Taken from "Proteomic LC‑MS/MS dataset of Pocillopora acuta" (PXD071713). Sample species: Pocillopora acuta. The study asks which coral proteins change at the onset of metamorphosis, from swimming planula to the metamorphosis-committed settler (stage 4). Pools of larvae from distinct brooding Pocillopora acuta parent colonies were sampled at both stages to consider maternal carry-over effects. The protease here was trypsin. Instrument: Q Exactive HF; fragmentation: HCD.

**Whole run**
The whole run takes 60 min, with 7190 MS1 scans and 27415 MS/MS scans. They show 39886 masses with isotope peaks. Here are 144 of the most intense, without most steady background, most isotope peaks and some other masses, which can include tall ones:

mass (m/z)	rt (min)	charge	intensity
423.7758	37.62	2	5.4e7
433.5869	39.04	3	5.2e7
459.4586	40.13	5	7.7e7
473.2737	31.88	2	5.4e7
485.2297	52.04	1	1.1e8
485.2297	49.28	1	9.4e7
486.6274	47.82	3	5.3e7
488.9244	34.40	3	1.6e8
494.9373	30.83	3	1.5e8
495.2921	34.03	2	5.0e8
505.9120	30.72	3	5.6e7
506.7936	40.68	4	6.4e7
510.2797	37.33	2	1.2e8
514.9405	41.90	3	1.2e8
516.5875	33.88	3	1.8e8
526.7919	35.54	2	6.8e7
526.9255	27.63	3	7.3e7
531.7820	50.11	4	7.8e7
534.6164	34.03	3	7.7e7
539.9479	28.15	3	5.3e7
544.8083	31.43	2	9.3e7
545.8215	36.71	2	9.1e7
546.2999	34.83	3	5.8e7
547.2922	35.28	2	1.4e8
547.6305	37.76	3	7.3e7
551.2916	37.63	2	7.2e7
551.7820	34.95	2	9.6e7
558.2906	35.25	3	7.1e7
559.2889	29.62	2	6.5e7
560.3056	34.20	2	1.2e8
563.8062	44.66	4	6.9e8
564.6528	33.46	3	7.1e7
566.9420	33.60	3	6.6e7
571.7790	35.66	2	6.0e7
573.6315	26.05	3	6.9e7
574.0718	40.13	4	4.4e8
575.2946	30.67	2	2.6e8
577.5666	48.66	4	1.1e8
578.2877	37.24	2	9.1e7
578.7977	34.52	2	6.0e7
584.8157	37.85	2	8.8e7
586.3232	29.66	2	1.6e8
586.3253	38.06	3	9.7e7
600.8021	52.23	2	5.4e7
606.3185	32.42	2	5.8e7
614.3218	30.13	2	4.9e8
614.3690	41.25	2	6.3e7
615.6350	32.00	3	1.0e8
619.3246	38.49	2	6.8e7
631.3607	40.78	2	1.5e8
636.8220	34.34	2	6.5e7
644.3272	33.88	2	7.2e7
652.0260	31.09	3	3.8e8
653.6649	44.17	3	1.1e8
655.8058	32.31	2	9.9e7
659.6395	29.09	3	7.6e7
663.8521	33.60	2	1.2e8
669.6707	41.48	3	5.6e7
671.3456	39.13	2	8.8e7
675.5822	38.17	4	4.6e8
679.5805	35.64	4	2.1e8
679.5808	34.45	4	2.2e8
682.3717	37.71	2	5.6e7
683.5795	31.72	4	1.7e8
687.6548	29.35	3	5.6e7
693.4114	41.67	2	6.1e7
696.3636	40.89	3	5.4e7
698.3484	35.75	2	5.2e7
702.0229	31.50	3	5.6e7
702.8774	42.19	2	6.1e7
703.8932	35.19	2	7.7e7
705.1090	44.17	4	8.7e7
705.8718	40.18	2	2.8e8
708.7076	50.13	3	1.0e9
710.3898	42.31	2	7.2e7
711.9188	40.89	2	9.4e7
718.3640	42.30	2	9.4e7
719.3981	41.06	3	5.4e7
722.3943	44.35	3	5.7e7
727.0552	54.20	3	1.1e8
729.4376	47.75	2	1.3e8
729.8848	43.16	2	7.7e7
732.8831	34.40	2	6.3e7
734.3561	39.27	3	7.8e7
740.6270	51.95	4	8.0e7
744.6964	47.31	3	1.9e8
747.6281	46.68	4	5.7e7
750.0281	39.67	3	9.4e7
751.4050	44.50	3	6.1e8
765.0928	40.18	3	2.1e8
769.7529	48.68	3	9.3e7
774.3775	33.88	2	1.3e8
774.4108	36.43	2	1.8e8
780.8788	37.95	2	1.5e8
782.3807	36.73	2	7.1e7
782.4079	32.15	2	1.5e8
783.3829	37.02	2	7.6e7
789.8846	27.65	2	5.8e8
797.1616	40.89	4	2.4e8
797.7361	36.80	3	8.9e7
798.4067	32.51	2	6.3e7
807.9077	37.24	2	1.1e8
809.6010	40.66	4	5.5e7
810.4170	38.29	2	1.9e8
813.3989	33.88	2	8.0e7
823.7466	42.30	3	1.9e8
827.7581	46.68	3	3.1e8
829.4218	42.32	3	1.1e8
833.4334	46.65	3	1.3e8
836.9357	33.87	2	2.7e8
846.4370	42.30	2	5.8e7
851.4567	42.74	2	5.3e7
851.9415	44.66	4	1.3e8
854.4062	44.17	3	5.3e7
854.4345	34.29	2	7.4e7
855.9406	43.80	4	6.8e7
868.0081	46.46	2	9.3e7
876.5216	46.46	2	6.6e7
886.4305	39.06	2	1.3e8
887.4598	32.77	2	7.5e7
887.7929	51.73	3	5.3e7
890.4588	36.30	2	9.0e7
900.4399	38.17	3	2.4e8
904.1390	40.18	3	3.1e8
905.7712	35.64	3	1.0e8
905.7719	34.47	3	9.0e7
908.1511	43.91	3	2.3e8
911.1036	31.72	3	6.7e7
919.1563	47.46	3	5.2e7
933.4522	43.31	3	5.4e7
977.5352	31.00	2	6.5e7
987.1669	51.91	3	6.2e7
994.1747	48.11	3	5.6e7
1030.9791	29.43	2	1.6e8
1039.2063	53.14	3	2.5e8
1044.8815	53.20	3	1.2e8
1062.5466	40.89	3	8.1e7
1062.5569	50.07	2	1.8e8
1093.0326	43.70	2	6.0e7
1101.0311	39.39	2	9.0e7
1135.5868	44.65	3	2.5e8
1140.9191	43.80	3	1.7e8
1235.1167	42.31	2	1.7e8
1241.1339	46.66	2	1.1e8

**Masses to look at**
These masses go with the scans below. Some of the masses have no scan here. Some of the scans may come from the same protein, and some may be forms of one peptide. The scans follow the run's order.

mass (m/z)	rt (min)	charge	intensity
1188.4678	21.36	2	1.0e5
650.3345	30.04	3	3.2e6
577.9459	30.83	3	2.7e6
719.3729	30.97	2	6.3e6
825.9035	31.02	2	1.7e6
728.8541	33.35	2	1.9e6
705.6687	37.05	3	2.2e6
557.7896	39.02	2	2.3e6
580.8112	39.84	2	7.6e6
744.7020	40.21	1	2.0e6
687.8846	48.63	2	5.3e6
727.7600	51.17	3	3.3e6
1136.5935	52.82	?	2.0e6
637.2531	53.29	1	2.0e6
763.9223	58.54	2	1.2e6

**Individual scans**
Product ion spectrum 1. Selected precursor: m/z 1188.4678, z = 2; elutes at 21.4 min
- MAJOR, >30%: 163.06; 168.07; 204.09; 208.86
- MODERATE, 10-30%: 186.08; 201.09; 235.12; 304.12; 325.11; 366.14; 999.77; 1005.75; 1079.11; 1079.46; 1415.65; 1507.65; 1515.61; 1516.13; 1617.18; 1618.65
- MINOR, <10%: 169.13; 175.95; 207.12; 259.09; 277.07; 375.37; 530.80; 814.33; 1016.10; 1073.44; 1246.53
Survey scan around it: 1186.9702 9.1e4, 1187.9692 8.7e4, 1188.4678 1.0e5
Top candidate: (ac)-TDC(cam)EQKFGEC(cam)ELDAGTDAC(cam)K
Reliability: toss-up
Protein: Uncharacterized protein (pdam_00020739, A0A3M6TW86, Pocillopora damicornis), if the peptide is right
Peaks accounted for: {"y10": 1079.46, "b2": 259.09}

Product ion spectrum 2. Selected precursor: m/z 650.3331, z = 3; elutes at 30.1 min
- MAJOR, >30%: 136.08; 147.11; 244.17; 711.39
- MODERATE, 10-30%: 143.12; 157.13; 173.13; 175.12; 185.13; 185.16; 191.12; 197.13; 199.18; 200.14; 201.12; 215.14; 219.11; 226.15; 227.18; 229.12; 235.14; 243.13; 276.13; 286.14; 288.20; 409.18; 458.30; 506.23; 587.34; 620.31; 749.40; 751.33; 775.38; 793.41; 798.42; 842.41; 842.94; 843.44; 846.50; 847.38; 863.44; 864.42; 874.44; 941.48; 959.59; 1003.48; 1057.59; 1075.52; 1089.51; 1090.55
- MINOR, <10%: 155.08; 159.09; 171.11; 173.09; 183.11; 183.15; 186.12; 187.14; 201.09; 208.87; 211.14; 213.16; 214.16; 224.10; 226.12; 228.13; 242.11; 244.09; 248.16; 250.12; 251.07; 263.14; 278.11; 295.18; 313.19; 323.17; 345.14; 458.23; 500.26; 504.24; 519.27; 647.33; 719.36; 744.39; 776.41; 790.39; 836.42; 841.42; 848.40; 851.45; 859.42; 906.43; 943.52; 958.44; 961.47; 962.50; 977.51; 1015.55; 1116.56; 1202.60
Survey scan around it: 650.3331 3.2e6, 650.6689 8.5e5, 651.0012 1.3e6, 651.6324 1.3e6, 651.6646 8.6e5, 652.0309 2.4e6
Top candidate: FAGLDLNQGAVNPHGVDPK
Reliability: near certain
Protein: RNA helicase (pdam_00003468, A0A3M6V4L8, Pocillopora damicornis)
Peaks accounted for: {"y2": 244.17, "y1": 147.11, "a2": 191.12, "b3": 276.13, "int PHGVD": 506.23, "y2-H2O": 226.15, "y11": 1090.55, "b2": 219.11, "y8": 863.44, "b8-NH3": 842.41, "y7": 749.40, "int GLD": 286.14, "int HGVD": 409.18, "b8-H2O": 841.42, "int GAV": 228.13, "y9": 962.50, "b5": 504.24, "b8": 859.42, "y10-H2O": 1015.55}

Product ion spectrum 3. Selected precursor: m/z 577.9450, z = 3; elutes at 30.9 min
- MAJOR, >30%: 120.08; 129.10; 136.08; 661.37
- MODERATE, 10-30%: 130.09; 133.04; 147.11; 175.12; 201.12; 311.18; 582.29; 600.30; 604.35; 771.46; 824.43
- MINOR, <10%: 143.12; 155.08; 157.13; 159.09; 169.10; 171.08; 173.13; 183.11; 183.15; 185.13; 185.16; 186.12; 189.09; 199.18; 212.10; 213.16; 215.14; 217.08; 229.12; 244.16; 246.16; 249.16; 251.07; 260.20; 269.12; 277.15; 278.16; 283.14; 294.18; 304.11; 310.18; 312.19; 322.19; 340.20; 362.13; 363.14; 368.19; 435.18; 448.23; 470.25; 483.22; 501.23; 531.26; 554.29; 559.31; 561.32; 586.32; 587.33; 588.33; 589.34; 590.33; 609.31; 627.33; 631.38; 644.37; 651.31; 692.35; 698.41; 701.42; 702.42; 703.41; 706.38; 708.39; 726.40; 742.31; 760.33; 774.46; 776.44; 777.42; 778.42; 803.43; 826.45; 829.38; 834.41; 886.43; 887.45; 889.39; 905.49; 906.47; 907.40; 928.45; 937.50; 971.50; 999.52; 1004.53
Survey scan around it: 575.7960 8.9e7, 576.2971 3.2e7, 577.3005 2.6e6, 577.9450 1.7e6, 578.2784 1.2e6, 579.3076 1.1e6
Top candidate: EGKGEVC(cam)FYGPNVFK selected as M+1
Reliability: near certain
Protein: Long-chain-fatty-acid--CoA ligase (PMEA_00019768, A0AAU9X9H5, Pocillopora meandrina)
Peaks accounted for: {"Imm-Y": 136.08, "Imm-F": 120.08, "y1-H2O": 129.10, "y6": 661.37, "y7": 824.43, "y1": 147.11, "Imm-C(cam)": 133.04, "b6-H2O": 582.29, "y1-NH3": 130.09, "y5": 604.35, "b6": 600.30, "y8": 971.50, "y2": 294.18, "b5-H2O": 483.22, "int GPNV": 368.19, "b7-H2O": 742.31, "b7": 760.33, "y2-NH3": 277.15, "int GPN": 269.12, "b8": 907.40, "b5": 501.23, "b8-H2O": 889.39}

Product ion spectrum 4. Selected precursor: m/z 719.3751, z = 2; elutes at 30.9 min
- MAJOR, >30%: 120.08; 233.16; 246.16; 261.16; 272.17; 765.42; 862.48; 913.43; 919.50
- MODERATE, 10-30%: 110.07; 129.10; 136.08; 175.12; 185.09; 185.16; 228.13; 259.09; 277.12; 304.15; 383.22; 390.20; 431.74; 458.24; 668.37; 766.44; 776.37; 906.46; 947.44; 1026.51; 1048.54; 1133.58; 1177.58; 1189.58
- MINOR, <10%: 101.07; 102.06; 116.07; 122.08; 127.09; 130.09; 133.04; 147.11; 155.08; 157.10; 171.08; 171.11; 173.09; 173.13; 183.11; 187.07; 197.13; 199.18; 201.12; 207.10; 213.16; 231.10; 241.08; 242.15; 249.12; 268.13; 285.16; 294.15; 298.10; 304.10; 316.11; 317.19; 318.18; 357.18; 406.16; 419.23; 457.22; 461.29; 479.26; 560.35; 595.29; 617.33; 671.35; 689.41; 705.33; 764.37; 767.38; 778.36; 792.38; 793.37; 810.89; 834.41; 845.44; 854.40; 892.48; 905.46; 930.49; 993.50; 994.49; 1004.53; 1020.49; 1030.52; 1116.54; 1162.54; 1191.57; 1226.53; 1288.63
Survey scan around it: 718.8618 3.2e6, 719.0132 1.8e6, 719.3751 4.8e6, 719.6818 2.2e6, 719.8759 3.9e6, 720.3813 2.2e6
Top candidate: IFEEGPPPLPDAR
Reliability: near certain
Protein: RNA helicase (pdam_00003468, A0A3M6V4L8, Pocillopora damicornis)
Peaks accounted for: {"a2": 233.16, "Imm-F": 120.08, "y9": 919.50, "y8": 862.48, "b2": 261.16, "y2": 246.16, "y7": 765.42, "y8^2+": 431.74, "y10": 1048.54, "y6": 668.37, "y11": 1177.58, "y4": 458.24, "y1": 175.12, "int FE": 277.12, "y7^2+": 383.22, "int EE": 259.09, "b3": 390.20, "Imm-E": 102.06, "int EG": 187.07, "int PPPLPD": 617.33, "int EEG": 316.11, "int EE-H2O": 241.08, "int EE-CO": 231.10, "int GP": 155.08, "int FE-CO": 249.12, "y10-H2O": 1030.52, "int GP-CO": 127.09, "int EEG-H2O": 298.10, "y8-NH3": 845.44}

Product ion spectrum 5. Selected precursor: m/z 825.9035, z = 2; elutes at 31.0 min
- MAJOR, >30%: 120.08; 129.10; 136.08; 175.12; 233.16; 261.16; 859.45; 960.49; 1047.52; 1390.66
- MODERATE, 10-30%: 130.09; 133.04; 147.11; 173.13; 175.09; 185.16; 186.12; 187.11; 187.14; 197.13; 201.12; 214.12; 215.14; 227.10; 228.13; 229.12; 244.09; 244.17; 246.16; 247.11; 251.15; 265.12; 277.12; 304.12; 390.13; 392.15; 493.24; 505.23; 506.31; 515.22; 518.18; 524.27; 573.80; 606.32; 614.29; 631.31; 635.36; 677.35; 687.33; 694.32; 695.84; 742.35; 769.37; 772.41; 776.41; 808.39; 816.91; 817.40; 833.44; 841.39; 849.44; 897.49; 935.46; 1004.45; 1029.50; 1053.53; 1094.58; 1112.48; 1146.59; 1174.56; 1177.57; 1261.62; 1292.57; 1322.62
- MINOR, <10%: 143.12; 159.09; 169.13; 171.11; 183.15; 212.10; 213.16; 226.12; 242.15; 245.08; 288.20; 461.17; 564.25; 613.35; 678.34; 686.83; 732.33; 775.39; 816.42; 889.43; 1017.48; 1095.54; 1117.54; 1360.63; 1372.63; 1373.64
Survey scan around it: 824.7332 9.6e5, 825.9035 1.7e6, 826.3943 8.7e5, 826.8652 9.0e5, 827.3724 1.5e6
Top candidate: LFEDVSTSHEAFLR
Reliability: very likely
Protein: Long-chain-fatty-acid--CoA ligase (PMEA_00019768, A0AAU9X9H5, Pocillopora meandrina)
Peaks accounted for: {"y9": 1047.52, "Imm-F": 120.08, "a2": 233.16, "y1": 175.12, "b2": 261.16, "y7": 859.45, "y8": 960.49, "y12": 1390.66, "y11": 1261.62, "b4": 505.23, "y6": 772.41, "y13^2+": 769.37, "y10": 1146.59, "int FED": 392.15, "precursor-NH3^2+": 817.40, "y4": 506.31, "y12^2+": 695.84, "precursor-H2O^2+": 816.91, "y5": 635.36, "y11^2+": 631.31, "int VS": 187.11, "y10^2+": 573.80, "int FE": 277.12, "y9^2+": 524.27, "y12-NH3^2+": 687.33, "b10-H2O^2+": 564.25, "y12-NH3": 1373.64, "y12-H2O^2+": 686.83, "int ED": 245.08, "y2": 288.20}

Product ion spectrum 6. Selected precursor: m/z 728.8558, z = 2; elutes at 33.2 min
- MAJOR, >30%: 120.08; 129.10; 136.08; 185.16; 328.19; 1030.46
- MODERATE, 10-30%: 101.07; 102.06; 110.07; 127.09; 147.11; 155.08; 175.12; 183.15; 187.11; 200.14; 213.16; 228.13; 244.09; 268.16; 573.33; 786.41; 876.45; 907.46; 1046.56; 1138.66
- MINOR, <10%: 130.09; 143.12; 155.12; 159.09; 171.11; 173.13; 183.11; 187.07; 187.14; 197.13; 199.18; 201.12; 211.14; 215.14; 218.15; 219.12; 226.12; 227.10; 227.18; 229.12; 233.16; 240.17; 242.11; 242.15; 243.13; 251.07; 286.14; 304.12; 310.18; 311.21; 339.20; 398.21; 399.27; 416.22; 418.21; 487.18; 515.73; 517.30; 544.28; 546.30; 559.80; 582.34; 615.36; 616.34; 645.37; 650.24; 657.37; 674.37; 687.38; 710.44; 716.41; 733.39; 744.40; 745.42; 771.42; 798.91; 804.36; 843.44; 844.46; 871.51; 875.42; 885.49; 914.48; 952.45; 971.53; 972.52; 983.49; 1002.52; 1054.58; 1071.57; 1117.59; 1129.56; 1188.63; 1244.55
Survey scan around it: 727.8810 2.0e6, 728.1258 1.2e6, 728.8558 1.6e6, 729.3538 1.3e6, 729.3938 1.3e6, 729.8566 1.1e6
Top candidate: LVDVPEMEYYAK
Reliability: near certain
Protein: Long-chain-fatty-acid--CoA ligase (PMEA_00019768, A0AAU9X9H5, Pocillopora meandrina)
Peaks accounted for: {"y1-H2O": 129.10, "b3": 328.19, "a2": 185.16, "Imm-Y": 136.08, "y8": 1030.46, "b2": 213.16, "y1": 147.11, "Imm-E": 102.06, "y2-H2O": 200.14, "y2-NH3": 201.12, "b3-H2O": 310.18, "y1-NH3": 130.09, "y10": 1244.55, "y6": 804.36, "int PEME": 487.18, "y4": 544.28, "y8^2+": 515.73, "y2": 218.15}

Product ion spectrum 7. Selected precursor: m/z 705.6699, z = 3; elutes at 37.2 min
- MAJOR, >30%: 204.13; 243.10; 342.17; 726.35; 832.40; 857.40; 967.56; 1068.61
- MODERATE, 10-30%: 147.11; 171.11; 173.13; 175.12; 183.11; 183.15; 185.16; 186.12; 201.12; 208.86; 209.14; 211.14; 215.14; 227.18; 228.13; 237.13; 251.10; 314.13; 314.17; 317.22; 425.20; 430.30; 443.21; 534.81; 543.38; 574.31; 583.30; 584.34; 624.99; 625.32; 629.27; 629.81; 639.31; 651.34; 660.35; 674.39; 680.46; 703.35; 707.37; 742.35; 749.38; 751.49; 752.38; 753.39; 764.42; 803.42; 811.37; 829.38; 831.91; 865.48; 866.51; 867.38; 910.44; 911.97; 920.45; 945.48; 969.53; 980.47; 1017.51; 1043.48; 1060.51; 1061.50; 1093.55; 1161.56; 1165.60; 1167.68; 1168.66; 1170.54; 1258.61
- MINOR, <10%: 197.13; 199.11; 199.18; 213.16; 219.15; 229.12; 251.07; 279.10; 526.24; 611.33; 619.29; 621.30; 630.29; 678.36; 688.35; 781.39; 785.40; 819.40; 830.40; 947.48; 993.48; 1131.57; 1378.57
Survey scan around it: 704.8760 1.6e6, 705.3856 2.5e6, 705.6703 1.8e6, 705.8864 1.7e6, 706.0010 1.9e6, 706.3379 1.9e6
Top candidate: HVINFDMPTDIEEYVHR
Reliability: near certain
Protein: RNA helicase (pdam_00003468, A0A3M6V4L8, Pocillopora damicornis)
Peaks accounted for: {"y6": 832.40, "b6": 726.35, "b7": 857.40, "y10": 1258.61, "y8": 1060.51, "y1": 175.12, "y8-NH3": 1043.48, "b2": 237.13, "y5": 703.35, "a2": 209.14, "y16-H2O^2+": 980.47, "y7": 945.48, "int PTD": 314.13, "y4": 574.31, "y9": 1161.56, "b10": 1170.54, "y10^2+": 629.81, "b5": 611.33, "y10-NH3^2+": 621.30}

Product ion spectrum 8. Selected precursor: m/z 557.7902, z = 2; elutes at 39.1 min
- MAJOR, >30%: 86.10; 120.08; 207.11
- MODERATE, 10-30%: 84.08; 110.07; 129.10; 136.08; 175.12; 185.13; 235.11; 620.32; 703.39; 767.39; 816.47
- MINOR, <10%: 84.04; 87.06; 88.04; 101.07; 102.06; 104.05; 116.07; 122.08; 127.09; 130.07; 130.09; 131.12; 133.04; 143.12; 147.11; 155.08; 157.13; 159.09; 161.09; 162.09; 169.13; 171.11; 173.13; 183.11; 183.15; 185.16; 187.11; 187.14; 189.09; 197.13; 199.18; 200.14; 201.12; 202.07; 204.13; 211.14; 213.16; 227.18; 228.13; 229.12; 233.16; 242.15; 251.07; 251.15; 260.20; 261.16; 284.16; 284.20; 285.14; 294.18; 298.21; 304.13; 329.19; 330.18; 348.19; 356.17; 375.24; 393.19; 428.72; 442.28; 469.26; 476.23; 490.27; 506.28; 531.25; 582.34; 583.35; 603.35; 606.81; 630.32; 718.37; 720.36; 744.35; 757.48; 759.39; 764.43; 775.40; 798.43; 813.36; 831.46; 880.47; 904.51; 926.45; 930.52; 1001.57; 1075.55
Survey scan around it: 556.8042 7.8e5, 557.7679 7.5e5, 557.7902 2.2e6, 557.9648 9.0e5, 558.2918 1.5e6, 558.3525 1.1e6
Top candidate: SFLFNLAM(ox)R
Reliability: near certain
Protein: Long-chain-fatty-acid--CoA ligase (PMEA_00019768, A0AAU9X9H5, Pocillopora meandrina)
Peaks accounted for: {"Imm-L/I": 86.10, "a2": 207.11, "Imm-F": 120.08, "b2": 235.11, "y6-CH4SO": 703.39, "y6": 767.39, "y7-CH4SO": 816.47, "int LA": 185.13, "y5": 620.32, "y1": 175.12, "int FL-CO": 233.16, "int LA-CO": 157.13, "y7": 880.47, "y3": 393.19, "Imm-N": 87.06, "b3": 348.19, "int FL": 261.16, "y4": 506.28, "y3-CH4SO": 329.19, "y4-CH4SO": 442.28, "int NL-CO": 200.14, "Imm-M": 104.05, "b3-H2O": 330.18, "int NL": 228.13}

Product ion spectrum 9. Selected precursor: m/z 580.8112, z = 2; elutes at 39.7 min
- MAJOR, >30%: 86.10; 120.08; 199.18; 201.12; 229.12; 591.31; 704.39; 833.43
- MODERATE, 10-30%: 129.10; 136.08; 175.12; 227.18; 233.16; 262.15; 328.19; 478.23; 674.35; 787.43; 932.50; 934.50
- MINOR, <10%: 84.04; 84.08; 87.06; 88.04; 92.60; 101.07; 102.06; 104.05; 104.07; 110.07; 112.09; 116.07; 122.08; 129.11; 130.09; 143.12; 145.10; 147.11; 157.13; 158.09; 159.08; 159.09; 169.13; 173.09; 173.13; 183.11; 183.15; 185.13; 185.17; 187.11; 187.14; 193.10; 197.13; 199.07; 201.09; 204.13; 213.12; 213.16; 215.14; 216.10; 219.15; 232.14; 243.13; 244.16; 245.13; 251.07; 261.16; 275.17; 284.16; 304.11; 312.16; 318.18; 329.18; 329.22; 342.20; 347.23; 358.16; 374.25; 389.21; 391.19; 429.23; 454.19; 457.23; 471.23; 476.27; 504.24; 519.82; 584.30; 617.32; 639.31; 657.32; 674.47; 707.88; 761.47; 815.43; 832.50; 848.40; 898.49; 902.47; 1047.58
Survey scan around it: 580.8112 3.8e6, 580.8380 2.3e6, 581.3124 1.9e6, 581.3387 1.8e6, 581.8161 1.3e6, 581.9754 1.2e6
Top candidate: DLVELLSESR
Reliability: near certain
Protein: RNA helicase (pdam_00003468, A0A3M6V4L8, Pocillopora damicornis)
Peaks accounted for: {"Imm-L/I": 86.10, "b2": 229.12, "a2": 201.12, "y7": 833.43, "int LL-CO": 199.18, "y5": 591.31, "y6": 704.39, "int LL": 227.18, "y4": 478.23, "y8": 932.50, "y2": 262.15, "b3": 328.19, "y1": 175.12, "b4": 457.23, "y7-H2O": 815.43, "Imm-E": 102.06, "int LVE": 342.20, "int LV-CO": 185.17, "Imm-E-H2O": 84.04, "int EL-CO": 215.14, "int EL": 243.13, "y3": 391.19, "y2-NH3": 245.13, "int LV": 213.16, "y1-NH3": 158.09, "a1": 88.04, "a4": 429.23, "Imm-R-NH3": 112.09, "Imm-R": 129.11}

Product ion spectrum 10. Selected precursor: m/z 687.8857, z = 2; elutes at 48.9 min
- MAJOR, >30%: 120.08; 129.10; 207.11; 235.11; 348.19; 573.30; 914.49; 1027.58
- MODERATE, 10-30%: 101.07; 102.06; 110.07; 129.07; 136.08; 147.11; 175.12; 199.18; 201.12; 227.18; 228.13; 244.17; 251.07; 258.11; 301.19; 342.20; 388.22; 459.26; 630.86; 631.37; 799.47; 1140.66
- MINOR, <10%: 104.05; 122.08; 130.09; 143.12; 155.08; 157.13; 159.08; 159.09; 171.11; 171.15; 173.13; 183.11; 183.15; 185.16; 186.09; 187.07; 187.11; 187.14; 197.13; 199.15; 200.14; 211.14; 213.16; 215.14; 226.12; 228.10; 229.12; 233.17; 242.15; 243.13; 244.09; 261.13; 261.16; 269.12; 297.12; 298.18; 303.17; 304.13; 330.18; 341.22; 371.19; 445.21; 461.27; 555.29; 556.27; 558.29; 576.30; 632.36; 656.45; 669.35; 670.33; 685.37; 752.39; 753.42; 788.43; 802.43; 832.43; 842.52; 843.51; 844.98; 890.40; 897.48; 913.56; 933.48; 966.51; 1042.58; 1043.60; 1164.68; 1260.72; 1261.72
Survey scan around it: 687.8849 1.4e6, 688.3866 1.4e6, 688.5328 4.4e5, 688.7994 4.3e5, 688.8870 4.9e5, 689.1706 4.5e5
Top candidate: SFLLDLLNASGPK
Reliability: near certain
Protein: RNA helicase (pdam_00003468, A0A3M6V4L8, Pocillopora damicornis)
Peaks accounted for: {"b2": 235.11, "y9": 914.49, "a2": 207.11, "Imm-F": 120.08, "y10": 1027.58, "b3": 348.19, "y1-H2O": 129.10, "y6": 573.30, "y8": 799.47, "int LL-CO": 199.18, "y11": 1140.66, "y4": 388.22, "y3": 301.19, "int LLD": 342.20, "int LL": 227.18, "y2": 244.17, "int LD-CO": 201.12, "y1": 147.11, "y5": 459.26, "int LN": 228.13, "int LD": 229.12, "int LN-CO": 200.14, "y1-NH3": 130.09, "int FL-CO": 233.17, "int FL": 261.16, "b5": 576.30, "b5-H2O": 558.29, "y4-NH3": 371.19, "int GP": 155.08, "y6-NH3": 556.27, "int LLN": 341.22, "y6-H2O": 555.29, "b3-H2O": 330.18, "int NA": 186.09, "int AS": 159.08, "y9-NH3": 897.48, "b4": 461.27}

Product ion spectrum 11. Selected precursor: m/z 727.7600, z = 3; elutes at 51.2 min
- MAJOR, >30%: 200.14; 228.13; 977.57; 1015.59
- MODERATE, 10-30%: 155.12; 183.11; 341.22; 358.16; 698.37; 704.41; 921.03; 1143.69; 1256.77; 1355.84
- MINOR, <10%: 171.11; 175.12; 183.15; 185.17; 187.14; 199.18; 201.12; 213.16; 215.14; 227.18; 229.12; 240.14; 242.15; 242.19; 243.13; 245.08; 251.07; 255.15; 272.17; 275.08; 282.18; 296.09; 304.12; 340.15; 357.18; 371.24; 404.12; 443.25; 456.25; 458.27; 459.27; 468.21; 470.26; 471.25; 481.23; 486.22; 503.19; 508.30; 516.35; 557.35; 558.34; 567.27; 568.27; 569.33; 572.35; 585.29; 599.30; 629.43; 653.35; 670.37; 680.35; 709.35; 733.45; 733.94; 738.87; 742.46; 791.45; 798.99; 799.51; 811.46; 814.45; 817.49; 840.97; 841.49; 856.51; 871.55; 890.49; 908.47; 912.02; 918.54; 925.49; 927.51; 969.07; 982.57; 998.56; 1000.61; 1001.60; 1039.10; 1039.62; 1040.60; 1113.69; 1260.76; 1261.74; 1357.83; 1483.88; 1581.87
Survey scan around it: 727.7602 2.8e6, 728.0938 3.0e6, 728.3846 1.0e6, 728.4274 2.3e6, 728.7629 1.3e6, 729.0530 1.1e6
Top candidate: NILEDLQVLKPTIFVSVPR
Reliability: near certain
Protein: Long-chain-fatty-acid--CoA ligase (PMEA_00019768, A0AAU9X9H5, Pocillopora meandrina)
Peaks accounted for: {"a2": 200.14, "y9": 1015.59, "y17^2+": 977.57, "b2": 228.13, "y10": 1143.69, "y11": 1256.77, "y16^2+": 921.03, "y6": 704.41, "b6": 698.37, "b3": 341.22, "int LED": 358.16, "y12": 1355.84, "y4": 458.27, "b5": 585.29, "int DLQ": 357.18, "y15^2+": 856.51, "y10^2+": 572.35, "y2": 272.17, "int EDLQ": 486.22, "y14^2+": 798.99, "int LE": 243.13, "int DLQV": 456.25, "int DL-CO": 201.12, "int LQ": 242.15, "int TI": 215.14, "y8": 918.54, "int ILED": 471.25, "int LK": 242.19, "y7": 817.49, "b5-H2O": 567.27, "y1": 175.12, "int DL": 229.12, "int IL-CO": 199.18, "y2-NH3": 255.15, "y13-NH3^2+": 733.94, "y13^2+": 742.46, "a6": 670.37, "y16-H2O^2+": 912.02, "y9^2+": 508.30, "b6-H2O": 680.35, "b4": 470.26, "int IL": 227.18, "int VL-CO": 185.17, "int ED": 245.08, "int LED-H2O": 340.15, "int TI-CO": 187.14, "int VL": 213.16, "y3": 371.24, "b8-NH3": 908.47, "y9-NH3": 998.56, "y17-NH3^2+": 969.07, "y13-H2O^2+": 733.45}
Probably co-isolated: NC(cam)EVVGTYFLEELLQLKK, 3+, precursor 728.39. Ions: b2 275.08, b3 404.12, b4 503.19, y4 516.35, y5 629.43, y9 1113.69, y10 1260.76

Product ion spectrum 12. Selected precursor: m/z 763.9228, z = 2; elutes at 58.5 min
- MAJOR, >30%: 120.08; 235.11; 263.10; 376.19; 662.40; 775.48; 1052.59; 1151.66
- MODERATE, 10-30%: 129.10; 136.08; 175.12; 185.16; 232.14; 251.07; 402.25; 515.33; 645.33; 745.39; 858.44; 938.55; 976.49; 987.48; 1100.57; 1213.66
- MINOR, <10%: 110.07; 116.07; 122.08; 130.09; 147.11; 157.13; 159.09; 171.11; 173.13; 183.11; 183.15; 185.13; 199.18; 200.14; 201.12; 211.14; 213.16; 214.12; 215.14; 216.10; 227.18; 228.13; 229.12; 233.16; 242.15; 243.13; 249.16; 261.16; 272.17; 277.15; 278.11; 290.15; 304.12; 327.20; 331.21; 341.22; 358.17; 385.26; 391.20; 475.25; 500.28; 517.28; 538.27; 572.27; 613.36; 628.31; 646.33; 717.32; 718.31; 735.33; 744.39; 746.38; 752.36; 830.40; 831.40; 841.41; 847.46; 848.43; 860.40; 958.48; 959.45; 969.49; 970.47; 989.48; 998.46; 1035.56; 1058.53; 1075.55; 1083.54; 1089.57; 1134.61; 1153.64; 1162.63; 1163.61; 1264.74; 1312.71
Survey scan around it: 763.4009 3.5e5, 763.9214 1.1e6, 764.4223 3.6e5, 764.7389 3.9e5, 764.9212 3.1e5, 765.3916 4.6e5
Top candidate: DFLVNYIFLAVGR
Reliability: near certain
Protein: RNA helicase (pdam_00003468, A0A3M6V4L8, Pocillopora damicornis)
Peaks accounted for: {"b2": 263.10, "y9": 1052.59, "a2": 235.11, "b3": 376.19, "y10": 1151.66, "y7": 775.48, "y6": 662.40, "Imm-F": 120.08, "y8": 938.55, "y1": 175.12, "Imm-Y": 136.08, "y2": 232.14, "y4": 402.25, "y5": 515.33, "int LV-CO": 185.16, "b6-NH3": 735.33, "int LV": 213.16, "y9-NH3": 1035.56, "y3": 331.21, "b6": 752.36, "y11": 1264.74, "int AVG": 228.13, "int NYIF": 538.27, "int LVN": 327.20, "int VN": 214.12, "int FL": 261.16, "b5-NH3": 572.27, "int NYI": 391.20, "int YI": 277.15, "b4": 475.25, "int FL-CO": 233.16, "int LA": 185.13, "int YI-CO": 249.16, "int NY": 278.11, "int LAVG": 341.22, "int AV": 171.11, "int LA-CO": 157.13, "b3-H2O": 358.17}
Probably co-isolated: FDVNTSAIQVLIENVQNLDR, 3+, precursor 763.40. Ions: y2 290.15, y4 517.28, y5 645.33, y7 858.44, y8 987.48, y9 1100.57, y10 1213.66

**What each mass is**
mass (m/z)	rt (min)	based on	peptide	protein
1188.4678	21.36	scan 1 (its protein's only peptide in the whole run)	(ac)-TDC(cam)EQKFGEC(cam)ELDAGTDAC(cam)K (only a guess)	Uncharacterized protein (A0A3M6TW86), if the peptide is right (rests on one peptide)
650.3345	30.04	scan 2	FAGLDLNQGAVNPHGVDPK	RNA helicase (A0A3M6V4L8)
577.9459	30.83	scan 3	EGKGEVC(cam)FYGPNVFK selected as M+1	Long-chain-fatty-acid--CoA ligase (A0AAU9X9H5)
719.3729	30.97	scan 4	IFEEGPPPLPDAR	RNA helicase (A0A3M6V4L8)
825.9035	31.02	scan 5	LFEDVSTSHEAFLR	Long-chain-fatty-acid--CoA ligase (A0AAU9X9H5)
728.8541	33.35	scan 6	LVDVPEMEYYAK	Long-chain-fatty-acid--CoA ligase (A0AAU9X9H5)
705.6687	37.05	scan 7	HVINFDMPTDIEEYVHR	RNA helicase (A0A3M6V4L8)
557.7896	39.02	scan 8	SFLFNLAM(ox)R	Long-chain-fatty-acid--CoA ligase (A0AAU9X9H5)
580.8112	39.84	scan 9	DLVELLSESR	RNA helicase (A0A3M6V4L8)
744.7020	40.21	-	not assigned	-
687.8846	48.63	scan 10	SFLLDLLNASGPK	RNA helicase (A0A3M6V4L8)
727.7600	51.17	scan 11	NILEDLQVLKPTIFVSVPR	Long-chain-fatty-acid--CoA ligase (A0AAU9X9H5)
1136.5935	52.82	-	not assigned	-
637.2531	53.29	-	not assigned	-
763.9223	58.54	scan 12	DFLVNYIFLAVGR	RNA helicase (A0A3M6V4L8)

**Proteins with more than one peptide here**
- Scans 2, 4, 7, 9, 10 and 12: 6 peptides of RNA helicase (pdam_00003468, A0A3M6V4L8, Pocillopora damicornis). These scans cover residues 16-34, 254-266, 403-415, 437-449, 520-536 and 563-572 of its 651 residues.
- Scans 3, 5, 6, 8 and 11: 5 peptides of Long-chain-fatty-acid--CoA ligase (PMEA_00019768, A0AAU9X9H5, Pocillopora meandrina). These scans cover residues 72-85, 339-357, 377-385 and 481-507 of its 688 residues.